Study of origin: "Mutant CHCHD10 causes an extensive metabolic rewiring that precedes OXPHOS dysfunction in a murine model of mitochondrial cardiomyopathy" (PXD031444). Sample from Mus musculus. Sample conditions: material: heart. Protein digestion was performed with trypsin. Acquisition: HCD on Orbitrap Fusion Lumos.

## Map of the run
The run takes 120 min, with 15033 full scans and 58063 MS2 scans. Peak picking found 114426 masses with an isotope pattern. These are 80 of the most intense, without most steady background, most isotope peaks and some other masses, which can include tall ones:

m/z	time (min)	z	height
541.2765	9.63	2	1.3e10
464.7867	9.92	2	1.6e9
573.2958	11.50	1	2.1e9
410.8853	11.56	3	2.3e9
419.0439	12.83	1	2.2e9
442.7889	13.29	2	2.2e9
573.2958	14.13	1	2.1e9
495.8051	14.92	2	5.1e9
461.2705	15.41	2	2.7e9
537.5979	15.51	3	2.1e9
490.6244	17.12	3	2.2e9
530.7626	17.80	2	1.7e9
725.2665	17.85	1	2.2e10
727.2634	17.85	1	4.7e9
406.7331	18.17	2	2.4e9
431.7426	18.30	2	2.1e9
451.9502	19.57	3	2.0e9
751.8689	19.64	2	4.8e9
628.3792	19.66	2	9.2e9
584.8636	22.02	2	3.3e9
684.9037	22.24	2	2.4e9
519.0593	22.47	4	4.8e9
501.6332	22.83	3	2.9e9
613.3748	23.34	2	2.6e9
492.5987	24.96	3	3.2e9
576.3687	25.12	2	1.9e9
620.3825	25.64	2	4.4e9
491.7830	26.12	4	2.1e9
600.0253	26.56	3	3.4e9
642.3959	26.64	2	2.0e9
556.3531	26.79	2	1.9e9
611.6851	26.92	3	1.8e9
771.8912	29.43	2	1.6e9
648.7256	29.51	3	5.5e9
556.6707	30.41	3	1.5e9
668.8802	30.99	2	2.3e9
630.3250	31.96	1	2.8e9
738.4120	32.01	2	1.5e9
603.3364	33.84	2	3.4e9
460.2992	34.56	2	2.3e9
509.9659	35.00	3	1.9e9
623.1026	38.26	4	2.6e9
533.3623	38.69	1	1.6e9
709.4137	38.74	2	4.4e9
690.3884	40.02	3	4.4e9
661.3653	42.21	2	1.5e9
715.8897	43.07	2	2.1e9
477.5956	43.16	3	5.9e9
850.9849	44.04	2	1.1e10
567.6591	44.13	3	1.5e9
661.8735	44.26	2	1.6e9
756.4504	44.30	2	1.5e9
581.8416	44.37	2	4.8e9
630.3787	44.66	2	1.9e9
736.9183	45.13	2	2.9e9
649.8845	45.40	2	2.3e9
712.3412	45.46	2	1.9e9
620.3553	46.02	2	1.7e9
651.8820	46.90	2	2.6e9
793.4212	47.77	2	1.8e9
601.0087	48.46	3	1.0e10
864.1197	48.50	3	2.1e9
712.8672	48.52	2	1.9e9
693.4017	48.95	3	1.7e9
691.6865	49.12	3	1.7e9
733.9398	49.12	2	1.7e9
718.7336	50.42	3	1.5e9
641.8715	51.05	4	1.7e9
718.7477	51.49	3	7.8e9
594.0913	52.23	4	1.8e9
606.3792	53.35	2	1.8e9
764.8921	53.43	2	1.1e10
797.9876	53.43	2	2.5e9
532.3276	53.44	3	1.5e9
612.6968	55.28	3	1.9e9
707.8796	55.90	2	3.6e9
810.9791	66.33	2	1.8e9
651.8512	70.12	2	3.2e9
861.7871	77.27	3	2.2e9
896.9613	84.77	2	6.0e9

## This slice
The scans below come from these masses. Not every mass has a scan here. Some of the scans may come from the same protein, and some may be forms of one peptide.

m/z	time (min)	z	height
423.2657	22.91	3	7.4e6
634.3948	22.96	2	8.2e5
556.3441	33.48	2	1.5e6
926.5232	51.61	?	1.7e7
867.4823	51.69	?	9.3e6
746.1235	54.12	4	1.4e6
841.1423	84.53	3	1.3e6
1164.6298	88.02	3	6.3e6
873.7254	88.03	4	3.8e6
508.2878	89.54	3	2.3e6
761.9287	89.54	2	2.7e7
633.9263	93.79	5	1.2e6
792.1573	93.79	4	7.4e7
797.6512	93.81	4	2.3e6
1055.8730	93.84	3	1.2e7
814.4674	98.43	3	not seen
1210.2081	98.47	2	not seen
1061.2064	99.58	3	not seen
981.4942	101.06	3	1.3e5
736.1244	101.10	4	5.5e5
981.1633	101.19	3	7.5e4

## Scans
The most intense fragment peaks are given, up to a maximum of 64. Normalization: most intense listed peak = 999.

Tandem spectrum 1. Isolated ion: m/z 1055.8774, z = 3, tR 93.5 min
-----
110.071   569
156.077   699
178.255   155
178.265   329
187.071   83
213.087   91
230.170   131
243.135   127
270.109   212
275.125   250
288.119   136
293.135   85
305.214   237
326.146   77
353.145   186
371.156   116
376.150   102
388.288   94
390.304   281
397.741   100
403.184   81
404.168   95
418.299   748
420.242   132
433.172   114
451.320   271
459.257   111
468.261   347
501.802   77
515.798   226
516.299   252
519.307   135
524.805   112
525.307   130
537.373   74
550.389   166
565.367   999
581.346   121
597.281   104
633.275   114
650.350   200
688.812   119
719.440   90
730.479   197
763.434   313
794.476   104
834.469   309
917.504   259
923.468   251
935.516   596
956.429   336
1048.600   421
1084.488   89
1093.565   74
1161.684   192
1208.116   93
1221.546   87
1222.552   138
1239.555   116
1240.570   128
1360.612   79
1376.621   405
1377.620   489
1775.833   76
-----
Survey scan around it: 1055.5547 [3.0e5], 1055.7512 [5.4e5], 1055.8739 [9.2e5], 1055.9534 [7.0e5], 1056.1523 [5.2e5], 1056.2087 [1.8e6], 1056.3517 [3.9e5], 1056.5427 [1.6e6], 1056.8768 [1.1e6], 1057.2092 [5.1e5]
Candidate: [TMTpro]-IFPGDTILETGEVIPPMRDFPDQHH
Match probability: 90%
Peak labels:
110.071,imm(H)
156.077,y(1)
187.071,int GE
213.087,int PD
243.135,int LE
270.109,int PGD
275.125,y(2)-H2O
288.119,int ETG
293.135,y(2)
305.214,cleaved tag
371.156,int PGDT
390.304,a(1)
403.184,y(3)-H2O
404.168,y(3)-NH3
418.299,b(1)
537.373,a(2)
565.367,b(2)
597.281,int PPMRD
633.275,y(5)
688.812,y(11)²⁺
719.440,b(4)
834.469,b(5)
917.504,b(6)-H2O
935.516,b(6)
1048.600,b(7)
1161.684,b(8)
1376.621,y(11)
1377.620,y(11) M+1

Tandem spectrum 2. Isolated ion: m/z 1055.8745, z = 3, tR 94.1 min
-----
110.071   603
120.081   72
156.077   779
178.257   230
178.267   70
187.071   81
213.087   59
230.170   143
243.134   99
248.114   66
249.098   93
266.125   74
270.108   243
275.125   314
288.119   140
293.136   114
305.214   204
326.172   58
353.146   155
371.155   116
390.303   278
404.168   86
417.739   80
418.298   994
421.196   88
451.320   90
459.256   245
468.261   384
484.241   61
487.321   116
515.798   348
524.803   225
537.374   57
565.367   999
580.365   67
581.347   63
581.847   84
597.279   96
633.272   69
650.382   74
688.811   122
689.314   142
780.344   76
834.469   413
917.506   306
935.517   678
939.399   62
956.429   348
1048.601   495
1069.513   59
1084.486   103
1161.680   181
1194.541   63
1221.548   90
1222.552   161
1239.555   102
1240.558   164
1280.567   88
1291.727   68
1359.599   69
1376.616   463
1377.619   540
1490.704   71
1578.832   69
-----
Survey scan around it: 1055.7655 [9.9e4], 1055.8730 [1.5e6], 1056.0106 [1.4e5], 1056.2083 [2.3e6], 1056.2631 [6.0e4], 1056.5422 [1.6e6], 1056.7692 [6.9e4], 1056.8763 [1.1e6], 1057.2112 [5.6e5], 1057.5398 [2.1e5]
The same precursor as scan 1. Shared peaks include scan 1's b(6), b(7), b(8), y(1), y(2), y(5), y(11) and y(11)²⁺.
Candidate: [TMTpro]-IFPGDTILETGEVIPPMRDFPDQHH
Match probability: 99%
Peak labels:
110.071,imm(H)
120.081,imm(F)
156.077,y(1)
187.071,int GE
213.087,int PD
243.134,int LE
266.125,int QH
270.108,int PGD
275.125,y(2)-H2O
288.119,int ETG
293.136,y(2)
305.214,cleaved tag
371.155,int PGDT
390.303,a(1)
404.168,y(3)-NH3
418.298,b(1)
421.196,y(3)
484.241,int PGDTI
537.374,a(2)
565.367,b(2)
597.279,int PPMRD
633.272,y(5)
688.811,y(11)²⁺
689.314,y(11)²⁺ M+1
780.344,y(6)
834.469,b(5)
917.506,b(6)-H2O
935.517,b(6)
1048.601,b(7)
1161.680,b(8)
1359.599,y(11)-NH3
1376.616,y(11)
1377.619,y(11) M+1

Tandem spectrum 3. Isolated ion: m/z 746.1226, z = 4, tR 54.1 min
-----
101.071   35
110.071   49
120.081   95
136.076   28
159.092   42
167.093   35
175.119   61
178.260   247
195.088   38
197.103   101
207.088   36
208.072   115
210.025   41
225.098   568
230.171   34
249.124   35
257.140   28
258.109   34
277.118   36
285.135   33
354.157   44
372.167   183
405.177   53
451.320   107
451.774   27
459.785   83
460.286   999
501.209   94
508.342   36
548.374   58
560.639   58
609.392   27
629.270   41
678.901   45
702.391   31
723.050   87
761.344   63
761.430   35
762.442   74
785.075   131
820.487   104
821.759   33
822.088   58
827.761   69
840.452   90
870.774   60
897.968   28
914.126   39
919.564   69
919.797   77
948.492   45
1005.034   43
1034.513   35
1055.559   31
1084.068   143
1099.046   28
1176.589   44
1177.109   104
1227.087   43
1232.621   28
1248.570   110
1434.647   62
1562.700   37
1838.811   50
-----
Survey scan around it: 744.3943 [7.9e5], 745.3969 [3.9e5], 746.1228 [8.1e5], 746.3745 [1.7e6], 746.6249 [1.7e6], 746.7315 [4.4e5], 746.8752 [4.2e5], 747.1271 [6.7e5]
Candidate: SHFEQWGTLTDC[Carbamidomethyl]VVMRDPNTK[TMTpro]R
Match probability: 99%
Peak labels:
101.071,imm(Q)
110.071,imm(H)
120.081,imm(F)
159.092,imm(W)
175.119,y(1)
197.103,a(2)
207.088,b(2)-H2O
225.098,b(2)
249.124,int FE-CO
257.140,int HF-CO
258.109,int EQ
277.118,int FE
285.135,int HF
354.157,b(3)-H2O
372.167,b(3)
405.177,int FEQ
451.774,y(5)-NH3²⁺
460.286,y(5)²⁺
501.209,b(4)
560.639,y(11)³⁺
629.270,b(5)
702.391,y(9)-NH3²⁺
723.050,y(16)³⁺
785.075,y(17)³⁺
827.761,y(18)³⁺
840.452,y(11)²⁺
870.774,y(19)³⁺
897.968,y(12)²⁺
919.564,y(5)
919.797,y(20)³⁺
948.492,y(13)²⁺
1005.034,y(14)²⁺
1055.559,y(15)²⁺
1084.068,y(16)²⁺
1177.109,y(17)²⁺
1232.621,y(18)-NH3²⁺

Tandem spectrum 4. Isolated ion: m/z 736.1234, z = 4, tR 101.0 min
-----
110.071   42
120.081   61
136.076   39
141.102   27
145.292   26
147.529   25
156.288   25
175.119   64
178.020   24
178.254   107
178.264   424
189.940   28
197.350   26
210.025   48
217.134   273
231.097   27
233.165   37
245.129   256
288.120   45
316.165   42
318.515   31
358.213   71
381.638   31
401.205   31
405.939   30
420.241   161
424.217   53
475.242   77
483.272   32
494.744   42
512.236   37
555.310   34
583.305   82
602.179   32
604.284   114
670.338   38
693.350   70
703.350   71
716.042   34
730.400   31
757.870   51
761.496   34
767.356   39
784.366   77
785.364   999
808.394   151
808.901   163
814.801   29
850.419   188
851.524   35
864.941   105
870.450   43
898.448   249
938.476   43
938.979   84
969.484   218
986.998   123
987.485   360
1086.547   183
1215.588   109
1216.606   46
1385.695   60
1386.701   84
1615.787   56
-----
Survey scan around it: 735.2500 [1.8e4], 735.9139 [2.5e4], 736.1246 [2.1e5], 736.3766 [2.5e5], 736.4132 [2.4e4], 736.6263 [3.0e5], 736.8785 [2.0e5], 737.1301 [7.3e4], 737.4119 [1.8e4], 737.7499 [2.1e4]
Candidate: [TMTpro]-DYSDLAPFITEGLEVHFVEHYR
Match probability: 99%
Peak labels:
110.071,imm(H)
120.081,imm(F)
136.076,imm(Y)
175.119,y(1)
217.134,int PF-CO
231.097,int TE
245.129,int PF
288.120,int TEG
316.165,int APF
358.213,int PFI
401.205,int ITEG
420.241,b(1)
475.242,y(3)
483.272,int VHFV
555.310,a(2)
583.305,b(2)
604.284,y(4)
670.338,b(3)
693.350,y(11)²⁺
703.350,y(5)
757.870,y(12)²⁺
767.356,b(4)-H2O
785.364,b(4)
808.394,y(13)²⁺
808.901,y(13)²⁺ M+1
850.419,y(6)
864.941,y(14)²⁺
870.450,a(5)
898.448,b(5)
938.476,y(15)²⁺
938.979,y(15)²⁺ M+1
969.484,b(6)
986.998,y(16)²⁺
987.485,y(7)
1086.547,y(8)
1215.588,y(9)
1385.695,y(11)
1386.701,y(11) M+1
1615.787,y(13)

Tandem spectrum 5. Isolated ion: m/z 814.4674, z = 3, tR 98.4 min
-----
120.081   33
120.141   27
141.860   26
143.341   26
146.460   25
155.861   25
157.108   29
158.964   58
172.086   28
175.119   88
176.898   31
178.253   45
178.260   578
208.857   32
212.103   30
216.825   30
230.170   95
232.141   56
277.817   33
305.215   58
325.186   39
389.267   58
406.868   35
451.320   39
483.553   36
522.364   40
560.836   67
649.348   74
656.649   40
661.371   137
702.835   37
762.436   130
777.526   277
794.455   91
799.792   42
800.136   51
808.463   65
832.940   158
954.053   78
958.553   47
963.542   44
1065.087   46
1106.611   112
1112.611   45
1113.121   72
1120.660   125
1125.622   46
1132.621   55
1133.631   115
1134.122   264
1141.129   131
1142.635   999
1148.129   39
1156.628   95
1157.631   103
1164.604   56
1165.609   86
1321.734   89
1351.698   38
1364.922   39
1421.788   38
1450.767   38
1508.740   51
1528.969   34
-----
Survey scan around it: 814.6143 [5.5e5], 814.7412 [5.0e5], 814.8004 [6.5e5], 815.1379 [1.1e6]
Candidate: [TMTpro]-TENPLVLIDEVDK[TMTpro]IGR and a sodium ion in place of a proton (+21.982 Da), position not fixed by the fragments
Match probability: 90%
Peak labels:
157.108,y(1)-H2O
175.119,y(1)
232.141,y(2)
305.215,cleaved tag
325.186,int NPL
389.267,y(4)²⁺
560.836,y(7)²⁺
649.348,b(3)
777.526,y(4)
808.463,precursor-H2O³⁺
954.053,y(14)²⁺
958.553,b(6)
1120.660,y(7)
1125.622,b(15)-NH3²⁺
1321.734,b(9)
1450.767,b(10)

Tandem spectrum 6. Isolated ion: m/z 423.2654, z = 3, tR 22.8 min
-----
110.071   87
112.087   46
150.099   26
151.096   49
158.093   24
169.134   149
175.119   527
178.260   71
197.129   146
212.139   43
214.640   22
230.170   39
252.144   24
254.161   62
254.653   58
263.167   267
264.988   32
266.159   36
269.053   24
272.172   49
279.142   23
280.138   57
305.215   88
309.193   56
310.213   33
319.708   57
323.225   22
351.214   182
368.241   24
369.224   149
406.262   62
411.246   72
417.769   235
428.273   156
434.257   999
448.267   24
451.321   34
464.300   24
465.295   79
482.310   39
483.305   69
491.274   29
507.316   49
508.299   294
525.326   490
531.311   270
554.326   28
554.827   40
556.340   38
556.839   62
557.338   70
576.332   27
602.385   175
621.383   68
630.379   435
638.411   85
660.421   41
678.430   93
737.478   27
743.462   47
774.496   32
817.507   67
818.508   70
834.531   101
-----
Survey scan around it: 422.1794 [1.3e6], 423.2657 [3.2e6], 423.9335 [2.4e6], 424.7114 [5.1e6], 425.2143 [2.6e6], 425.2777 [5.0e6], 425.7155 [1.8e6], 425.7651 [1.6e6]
Candidate: [TMTpro]-EPVLPPRR
Match probability: 99%
Peak labels:
112.087,imm(R-NH3)
158.093,y(1)-NH3
169.134,int PV-CO
175.119,y(1)
197.129,int PV
214.640,y(3)²⁺
254.161,int PR
254.653,y(4)-NH3²⁺
263.167,y(4)²⁺
305.215,cleaved tag
310.213,int PVL
319.708,y(5)²⁺
351.214,int PPR
406.262,a(1)
411.246,y(3)-NH3
417.769,y(7)²⁺
428.273,y(3)
434.257,b(1)
464.300,int LPPR
507.316,y(4)-H2O
508.299,y(4)-NH3
525.326,y(4)
531.311,b(2)
602.385,a(3)
621.383,y(5)-NH3
630.379,b(3)
638.411,y(5)
660.421,int PVLPPR
737.478,y(6)
743.462,b(4)
817.507,y(7)-NH3
818.508,y(7)-NH3 M+1
834.531,y(7)

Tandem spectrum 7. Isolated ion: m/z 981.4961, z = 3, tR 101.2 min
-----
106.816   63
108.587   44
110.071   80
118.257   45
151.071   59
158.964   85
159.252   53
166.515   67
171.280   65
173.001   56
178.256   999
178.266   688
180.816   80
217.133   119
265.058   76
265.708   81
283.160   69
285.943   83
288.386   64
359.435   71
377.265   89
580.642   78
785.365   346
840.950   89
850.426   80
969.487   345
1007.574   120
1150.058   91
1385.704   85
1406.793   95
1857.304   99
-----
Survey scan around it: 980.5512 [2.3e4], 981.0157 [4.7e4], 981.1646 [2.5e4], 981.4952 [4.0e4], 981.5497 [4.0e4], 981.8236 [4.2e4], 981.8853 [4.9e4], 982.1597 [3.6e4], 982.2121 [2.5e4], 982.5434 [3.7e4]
Candidate: [TMTpro]-DYSDLAPFITEGLEVHFVEHYR picked at isotope +1
Match probability: 60%
Next best: other (prob. 40%)
Peak labels:
110.071,imm(H)
785.365,b(4)
850.426,y(6)
969.487,b(6)
1385.704,y(11)

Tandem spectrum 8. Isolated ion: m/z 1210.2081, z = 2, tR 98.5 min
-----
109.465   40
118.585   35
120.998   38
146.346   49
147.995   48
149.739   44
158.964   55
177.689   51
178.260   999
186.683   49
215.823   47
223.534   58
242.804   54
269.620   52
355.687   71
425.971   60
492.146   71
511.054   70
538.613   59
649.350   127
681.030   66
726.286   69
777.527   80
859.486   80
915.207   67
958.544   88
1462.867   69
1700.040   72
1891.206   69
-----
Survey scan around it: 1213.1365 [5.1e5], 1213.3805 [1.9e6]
Compared with scan 5, the neutral mass is about 21.98 Da lighter. Shared peaks include scan 5's b(3), b(6) and y(4).
Candidate: [TMTpro]-TENPLVLIDEVDK[TMTpro]IGR
Match probability: 90%
Peak labels:
649.350,b(3)
777.527,y(4)
859.486,b(5)
958.544,b(6)

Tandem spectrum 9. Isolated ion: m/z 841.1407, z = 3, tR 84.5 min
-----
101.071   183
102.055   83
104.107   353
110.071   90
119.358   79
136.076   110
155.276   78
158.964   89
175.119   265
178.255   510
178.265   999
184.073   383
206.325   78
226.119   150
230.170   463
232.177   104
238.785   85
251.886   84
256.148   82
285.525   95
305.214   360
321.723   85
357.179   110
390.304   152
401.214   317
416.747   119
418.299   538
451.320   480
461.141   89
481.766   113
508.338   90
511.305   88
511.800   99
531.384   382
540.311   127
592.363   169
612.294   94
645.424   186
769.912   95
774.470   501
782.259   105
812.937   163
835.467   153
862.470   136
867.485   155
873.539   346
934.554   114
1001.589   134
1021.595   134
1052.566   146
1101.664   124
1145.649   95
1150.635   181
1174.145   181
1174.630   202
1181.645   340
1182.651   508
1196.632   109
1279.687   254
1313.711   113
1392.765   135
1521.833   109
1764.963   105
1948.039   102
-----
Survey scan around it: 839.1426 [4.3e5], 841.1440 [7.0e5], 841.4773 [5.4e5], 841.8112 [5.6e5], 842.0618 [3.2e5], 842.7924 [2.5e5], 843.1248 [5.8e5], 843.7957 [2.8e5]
Candidate: [TMTpro]-LLNEVQQLEESTK[TMTpro]PER
Match probability: 99%
Peak labels:
101.071,imm(Q)
102.055,imm(E)
175.119,y(1)
305.214,cleaved tag
357.179,int LNE
390.304,a(1)
401.214,y(3)
418.299,b(1)
511.305,y(6)²⁺
531.384,b(2)
645.424,b(3)
774.470,b(4)
835.467,precursor-NH3³⁺
873.539,b(5)
934.554,y(5)
1001.589,b(6)
1021.595,y(6)
1052.566,y(15)²⁺
1150.635,y(7)
1174.145,b(15)²⁺
1279.687,y(8)
1392.765,y(9)

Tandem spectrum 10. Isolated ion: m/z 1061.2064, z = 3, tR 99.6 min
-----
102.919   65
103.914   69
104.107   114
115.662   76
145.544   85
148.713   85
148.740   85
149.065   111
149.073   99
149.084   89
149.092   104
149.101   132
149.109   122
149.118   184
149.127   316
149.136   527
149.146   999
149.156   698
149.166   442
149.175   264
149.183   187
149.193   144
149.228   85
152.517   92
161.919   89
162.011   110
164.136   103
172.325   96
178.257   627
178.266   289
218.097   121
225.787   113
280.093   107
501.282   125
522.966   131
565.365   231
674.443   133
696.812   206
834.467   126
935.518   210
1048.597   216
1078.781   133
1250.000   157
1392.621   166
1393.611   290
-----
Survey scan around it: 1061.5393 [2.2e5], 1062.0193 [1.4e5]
Compared with scan 1, this peptide measures about 15.99 Da heavier. Shared peaks include that scan's b(2), b(5), b(6) and b(7). Shifted by that mass, divided by the ion's charge: that scan's y(11) to 1392.621, y(11)²⁺ to 696.812.
Candidate: [TMTpro]-IFPGDTILETGEVIPPM[Oxidation]RDFPDQHH
Match probability: 60%
Next best: other (prob. 40%)
Peak labels:
565.365,b(2)
696.812,y(11)²⁺
834.467,b(5)
935.518,b(6)
1048.597,b(7)
1392.621,y(11)

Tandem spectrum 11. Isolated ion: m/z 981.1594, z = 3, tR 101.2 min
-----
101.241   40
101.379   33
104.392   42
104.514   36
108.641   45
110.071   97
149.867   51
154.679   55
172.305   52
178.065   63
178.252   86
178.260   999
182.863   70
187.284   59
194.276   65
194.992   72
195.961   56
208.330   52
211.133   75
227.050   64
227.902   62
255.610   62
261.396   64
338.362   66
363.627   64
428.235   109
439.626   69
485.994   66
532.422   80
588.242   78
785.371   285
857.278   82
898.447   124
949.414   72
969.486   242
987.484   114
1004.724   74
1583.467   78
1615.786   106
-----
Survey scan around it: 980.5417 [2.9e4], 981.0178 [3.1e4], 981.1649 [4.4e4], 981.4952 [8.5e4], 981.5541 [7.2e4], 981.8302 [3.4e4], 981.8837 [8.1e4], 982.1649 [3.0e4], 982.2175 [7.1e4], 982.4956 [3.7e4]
The same neutral mass as scan 4, in a different charge state and at about the same time. The peaks in common include scan 4's b(4), b(5), b(6), y(7) and y(13).
Candidate: [TMTpro]-DYSDLAPFITEGLEVHFVEHYR
Match probability: 60%
Next best: other (prob. 40%)
Peak labels:
110.071,imm(H)
785.371,b(4)
898.447,b(5)
969.486,b(6)
987.484,y(7)
1615.786,y(13)

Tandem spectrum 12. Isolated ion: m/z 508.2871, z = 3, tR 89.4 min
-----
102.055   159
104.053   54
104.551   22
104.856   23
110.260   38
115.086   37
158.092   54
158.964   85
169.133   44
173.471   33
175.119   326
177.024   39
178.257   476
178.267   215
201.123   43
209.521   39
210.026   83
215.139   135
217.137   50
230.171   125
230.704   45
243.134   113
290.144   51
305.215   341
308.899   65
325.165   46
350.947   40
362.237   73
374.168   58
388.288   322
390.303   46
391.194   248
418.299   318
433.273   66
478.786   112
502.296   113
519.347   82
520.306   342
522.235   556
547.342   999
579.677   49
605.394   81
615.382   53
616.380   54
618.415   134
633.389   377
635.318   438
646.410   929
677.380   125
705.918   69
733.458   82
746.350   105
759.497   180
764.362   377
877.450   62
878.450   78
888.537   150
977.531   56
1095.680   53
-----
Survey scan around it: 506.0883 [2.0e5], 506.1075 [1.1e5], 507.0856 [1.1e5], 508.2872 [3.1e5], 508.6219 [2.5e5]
Candidate: [TMTpro]-IEVIEIMTDR
Match probability: 99%
Peak labels:
102.055,imm(E)
104.053,imm(M)
158.092,y(1)-NH3
175.119,y(1)
215.139,int IE-CO
243.134,int IE
290.144,y(2)
305.215,cleaved tag
374.168,y(3)-NH3
390.303,a(1)
391.194,y(3)
418.299,b(1)
519.347,a(2)
522.235,y(4)
547.342,b(2)
618.415,a(3)
635.318,y(5)
646.410,b(3)
746.350,y(6)-H2O
759.497,b(4)
764.362,y(6)
877.450,y(7)
888.537,b(5)

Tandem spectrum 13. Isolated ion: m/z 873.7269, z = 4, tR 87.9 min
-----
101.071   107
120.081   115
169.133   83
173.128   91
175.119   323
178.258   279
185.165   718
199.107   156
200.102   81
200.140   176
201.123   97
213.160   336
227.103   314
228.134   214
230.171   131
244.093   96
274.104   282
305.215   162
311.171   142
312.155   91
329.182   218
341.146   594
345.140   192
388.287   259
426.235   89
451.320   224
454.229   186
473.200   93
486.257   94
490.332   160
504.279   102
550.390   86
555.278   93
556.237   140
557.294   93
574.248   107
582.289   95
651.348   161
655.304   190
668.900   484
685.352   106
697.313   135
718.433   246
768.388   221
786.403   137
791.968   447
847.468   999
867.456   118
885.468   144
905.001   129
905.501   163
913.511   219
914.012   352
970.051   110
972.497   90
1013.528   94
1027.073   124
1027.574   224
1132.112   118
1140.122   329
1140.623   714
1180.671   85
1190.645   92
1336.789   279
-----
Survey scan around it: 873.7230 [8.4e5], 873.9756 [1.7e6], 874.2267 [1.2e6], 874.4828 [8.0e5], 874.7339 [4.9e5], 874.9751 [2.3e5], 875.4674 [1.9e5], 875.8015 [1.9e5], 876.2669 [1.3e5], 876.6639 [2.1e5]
Candidate: IVSGEAQTVQVTPENLQDFVGK[TMTpro]PVFTVER
Match probability: 99%
Peak labels:
101.071,imm(Q)
120.081,imm(F)
173.128,int TV-CO
175.119,y(1)
185.165,a(2)
199.107,int TP
200.102,int AQ
200.140,int VQ-CO
201.123,int TV
213.160,b(2)
227.103,int PE
228.134,int VQ
244.093,int EN
274.104,int SGE
305.215,cleaved tag
311.171,int QTV-H2O
329.182,int QTV
341.146,int PEN
345.140,int SGEA
426.235,int QVTP
454.229,int PENL
486.257,b(5)
490.332,int GK[TMTpro]
504.279,y(4)
557.294,b(6)
582.289,int PENLQ
651.348,y(5)
668.900,y(9)²⁺
685.352,b(7)
697.313,int PENLQD
718.433,y(10)²⁺
768.388,b(8)-H2O
786.403,b(8)
791.968,y(11)²⁺
847.468,y(7)
867.456,b(9)-H2O
885.468,b(9)
905.001,y(13)-NH3²⁺
905.501,y(13)-NH3²⁺ M+1
913.511,y(13)²⁺
914.012,y(13)²⁺ M+1
970.051,y(14)²⁺
1013.528,b(10)
1027.073,y(15)²⁺
1027.574,y(15)²⁺ M+1
1140.122,y(17)²⁺
1140.623,y(17)²⁺ M+1
1190.645,y(18)²⁺
1336.789,y(9)

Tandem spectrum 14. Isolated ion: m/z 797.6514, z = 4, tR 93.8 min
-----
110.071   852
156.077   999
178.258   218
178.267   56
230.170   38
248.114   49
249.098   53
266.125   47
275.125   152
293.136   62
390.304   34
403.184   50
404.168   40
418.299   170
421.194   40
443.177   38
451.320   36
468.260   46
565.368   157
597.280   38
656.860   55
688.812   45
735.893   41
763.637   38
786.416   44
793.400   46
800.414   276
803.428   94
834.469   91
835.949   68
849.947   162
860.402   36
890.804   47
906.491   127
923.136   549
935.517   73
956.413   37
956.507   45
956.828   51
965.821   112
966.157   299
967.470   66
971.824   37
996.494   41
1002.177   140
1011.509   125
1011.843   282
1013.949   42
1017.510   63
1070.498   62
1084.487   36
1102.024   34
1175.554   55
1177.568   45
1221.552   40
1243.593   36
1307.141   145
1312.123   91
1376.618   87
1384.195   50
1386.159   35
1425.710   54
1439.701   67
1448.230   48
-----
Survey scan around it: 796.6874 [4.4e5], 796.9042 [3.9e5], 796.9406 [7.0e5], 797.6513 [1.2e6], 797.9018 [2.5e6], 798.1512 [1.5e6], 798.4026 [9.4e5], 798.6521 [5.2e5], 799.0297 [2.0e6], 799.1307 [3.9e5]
Candidate: [TMTpro]-IFPGDTILETGEVIPPMRDFPDQHH and a sodium ion in place of a proton (+21.982 Da), position not fixed by the fragments
Match probability: 40%
Next best: other (prob. 60%)
Peak labels:
110.071,imm(H)
156.077,y(1)
266.125,int QH
275.125,y(2)-H2O
293.136,y(2)
390.304,a(1)
403.184,y(3)-H2O
404.168,y(3)-NH3
418.299,b(1)
421.194,y(3)
565.368,b(2)
597.280,int PPMRD
688.812,y(11)²⁺
793.400,precursor-NH3⁴⁺
834.469,b(5)
935.517,b(6)
1011.509,b(24)³⁺
1011.843,b(24)³⁺ M+1
1013.949,y(17)²⁺
1070.498,y(18)²⁺
1177.568,y(20)²⁺
1312.123,y(23)²⁺
1376.618,y(11)
1384.195,b(22)²⁺
1448.230,b(23)²⁺

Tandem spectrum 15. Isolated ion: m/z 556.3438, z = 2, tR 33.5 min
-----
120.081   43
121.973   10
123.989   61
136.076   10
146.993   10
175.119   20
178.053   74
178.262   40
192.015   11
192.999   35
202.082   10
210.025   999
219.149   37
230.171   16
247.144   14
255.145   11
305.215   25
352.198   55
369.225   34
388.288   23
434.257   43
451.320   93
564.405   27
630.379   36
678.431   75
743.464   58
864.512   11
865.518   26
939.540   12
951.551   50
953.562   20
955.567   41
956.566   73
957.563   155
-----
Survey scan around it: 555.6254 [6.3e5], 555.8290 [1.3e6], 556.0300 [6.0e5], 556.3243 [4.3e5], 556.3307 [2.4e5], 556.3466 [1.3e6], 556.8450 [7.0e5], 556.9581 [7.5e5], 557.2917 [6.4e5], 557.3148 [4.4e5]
Relative to scan 6, the neutral mass is about 156.10 Da lighter. Shared peaks include scan 6's b(1), b(3), b(4) and y(1). Moved by the same mass: scan 6's y(4) to 369.225 (y(3) here), y(7) to 678.431 (y(6) here).
Candidate: [TMTpro]-EPVLPPR
Match probability: 90%
Peak labels:
175.119,y(1)
255.145,y(2)-NH3
305.215,cleaved tag
352.198,y(3)-NH3
369.225,y(3)
434.257,b(1)
630.379,b(3)
678.431,y(6)
743.464,b(4)

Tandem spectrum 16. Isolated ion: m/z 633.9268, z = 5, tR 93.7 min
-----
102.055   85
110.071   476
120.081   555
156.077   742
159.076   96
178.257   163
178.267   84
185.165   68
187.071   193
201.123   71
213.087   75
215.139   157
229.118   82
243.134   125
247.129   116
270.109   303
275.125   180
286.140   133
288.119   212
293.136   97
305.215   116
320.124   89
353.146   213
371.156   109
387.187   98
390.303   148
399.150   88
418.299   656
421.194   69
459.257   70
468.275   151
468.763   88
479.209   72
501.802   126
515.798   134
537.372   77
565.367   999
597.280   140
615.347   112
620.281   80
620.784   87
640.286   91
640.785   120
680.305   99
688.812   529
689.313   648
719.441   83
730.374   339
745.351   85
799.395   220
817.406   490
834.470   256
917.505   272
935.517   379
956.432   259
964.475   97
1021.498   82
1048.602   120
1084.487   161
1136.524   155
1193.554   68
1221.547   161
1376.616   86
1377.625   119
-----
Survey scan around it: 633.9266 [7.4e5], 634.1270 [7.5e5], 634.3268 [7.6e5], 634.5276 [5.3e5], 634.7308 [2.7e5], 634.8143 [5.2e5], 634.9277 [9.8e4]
The same neutral mass as scan 2, at another charge and at about the same time. Shared peaks include scan 2's b(5), b(6), b(7), y(1), y(2), y(3), y(11) and y(11)²⁺.
Candidate: [TMTpro]-IFPGDTILETGEVIPPMRDFPDQHH
Match probability: 99%
Peak labels:
102.055,imm(E)
110.071,imm(H)
120.081,imm(F)
156.077,y(1)
159.076,int TG
187.071,int GE
201.123,int EV-CO
213.087,int PD
215.139,int TI
229.118,int EV
243.134,int LE
270.109,int PGD
275.125,y(2)-H2O
286.140,int GEV
288.119,int ETG
293.136,y(2)
305.215,cleaved tag
371.156,int PGDT
387.187,int GDTI
390.303,a(1)
418.299,b(1)
421.194,y(3)
537.372,a(2)
565.367,b(2)
597.280,int PPMRD
640.286,y(10)²⁺
640.785,y(10)²⁺ M+1
680.305,y(11)-NH3²⁺
688.812,y(11)²⁺
689.313,y(11)²⁺ M+1
719.441,b(4)
745.351,y(12)²⁺
834.470,b(5)
917.505,b(6)-H2O
935.517,b(6)
1048.602,b(7)
1376.616,y(11)
1377.625,y(11) M+1

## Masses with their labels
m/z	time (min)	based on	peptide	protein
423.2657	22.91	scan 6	[TMTpro]-EPVLPPRR	Ndufb6
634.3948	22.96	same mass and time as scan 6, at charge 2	[TMTpro]-EPVLPPRR	Ndufb6
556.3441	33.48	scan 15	[TMTpro]-EPVLPPR	Ndufb6
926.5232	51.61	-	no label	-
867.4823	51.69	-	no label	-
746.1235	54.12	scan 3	SHFEQWGTLTDC[Carbamidomethyl]VVMRDPNTK[TMTpro]R	Hnrnpa1
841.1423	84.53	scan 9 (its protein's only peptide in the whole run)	[TMTpro]-LLNEVQQLEESTK[TMTpro]PER	Xrcc4 (rests on one peptide)
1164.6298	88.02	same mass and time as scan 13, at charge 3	IVSGEAQTVQVTPENLQDFVGK[TMTpro]PVFTVER	Lonp1
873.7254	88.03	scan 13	IVSGEAQTVQVTPENLQDFVGK[TMTpro]PVFTVER	Lonp1
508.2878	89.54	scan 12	[TMTpro]-IEVIEIMTDR	Hnrnpa1
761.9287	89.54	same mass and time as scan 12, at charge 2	[TMTpro]-IEVIEIMTDR	Hnrnpa1
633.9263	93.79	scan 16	[TMTpro]-IFPGDTILETGEVIPPMRDFPDQHH	Ndufb6
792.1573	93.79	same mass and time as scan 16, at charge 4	[TMTpro]-IFPGDTILETGEVIPPMRDFPDQHH	Ndufb6
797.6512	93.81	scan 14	[TMTpro]-IFPGDTILETGEVIPPMRDFPDQHH plus a sodium ion in place of a proton (+21.982 Da), site not determined (only a guess)	Ndufb6, if the peptide is right
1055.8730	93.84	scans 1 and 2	[TMTpro]-IFPGDTILETGEVIPPMRDFPDQHH	Ndufb6
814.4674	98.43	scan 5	[TMTpro]-TENPLVLIDEVDK[TMTpro]IGR with a sodium ion in place of a proton (+21.982 Da) (unlocalised)	Lonp1
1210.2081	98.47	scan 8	[TMTpro]-TENPLVLIDEVDK[TMTpro]IGR	Lonp1
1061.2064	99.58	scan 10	[TMTpro]-IFPGDTILETGEVIPPM[Oxidation]RDFPDQHH (uncertain)	Ndufb6, if the peptide is right
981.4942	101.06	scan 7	[TMTpro]-DYSDLAPFITEGLEVHFVEHYR picked at isotope +1 (uncertain)	Lonp1, if the peptide is right
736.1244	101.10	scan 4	[TMTpro]-DYSDLAPFITEGLEVHFVEHYR	Lonp1
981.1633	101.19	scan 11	[TMTpro]-DYSDLAPFITEGLEVHFVEHYR (uncertain)	Lonp1, if the peptide is right

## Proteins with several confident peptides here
- Scans 1, 2, 6, 15 and 16: 3 peptides of NADH dehydrogenase [ubiquinone] 1 beta subcomplex subunit 6 (Ndufb6, Q3UIU2). These scans cover residues 32-39 and 104-128 of its 128 residues. Scans 10 and 14 may belong here too.
- Scans 3 and 12: 2 peptides of Heterogeneous nuclear ribonucleoprotein A1 (Hnrnpa1, P49312). These scans cover residues 32-53 and 131-140 of its 320 residues.
- Scans 4, 5, 8 and 13: 3 peptides of Lon protease homolog, mitochondrial (Lonp1, Q8CGK3). These scans cover residues 571-586, 716-744 and 908-929 of its 949 residues. Scans 7 and 11 may belong here too.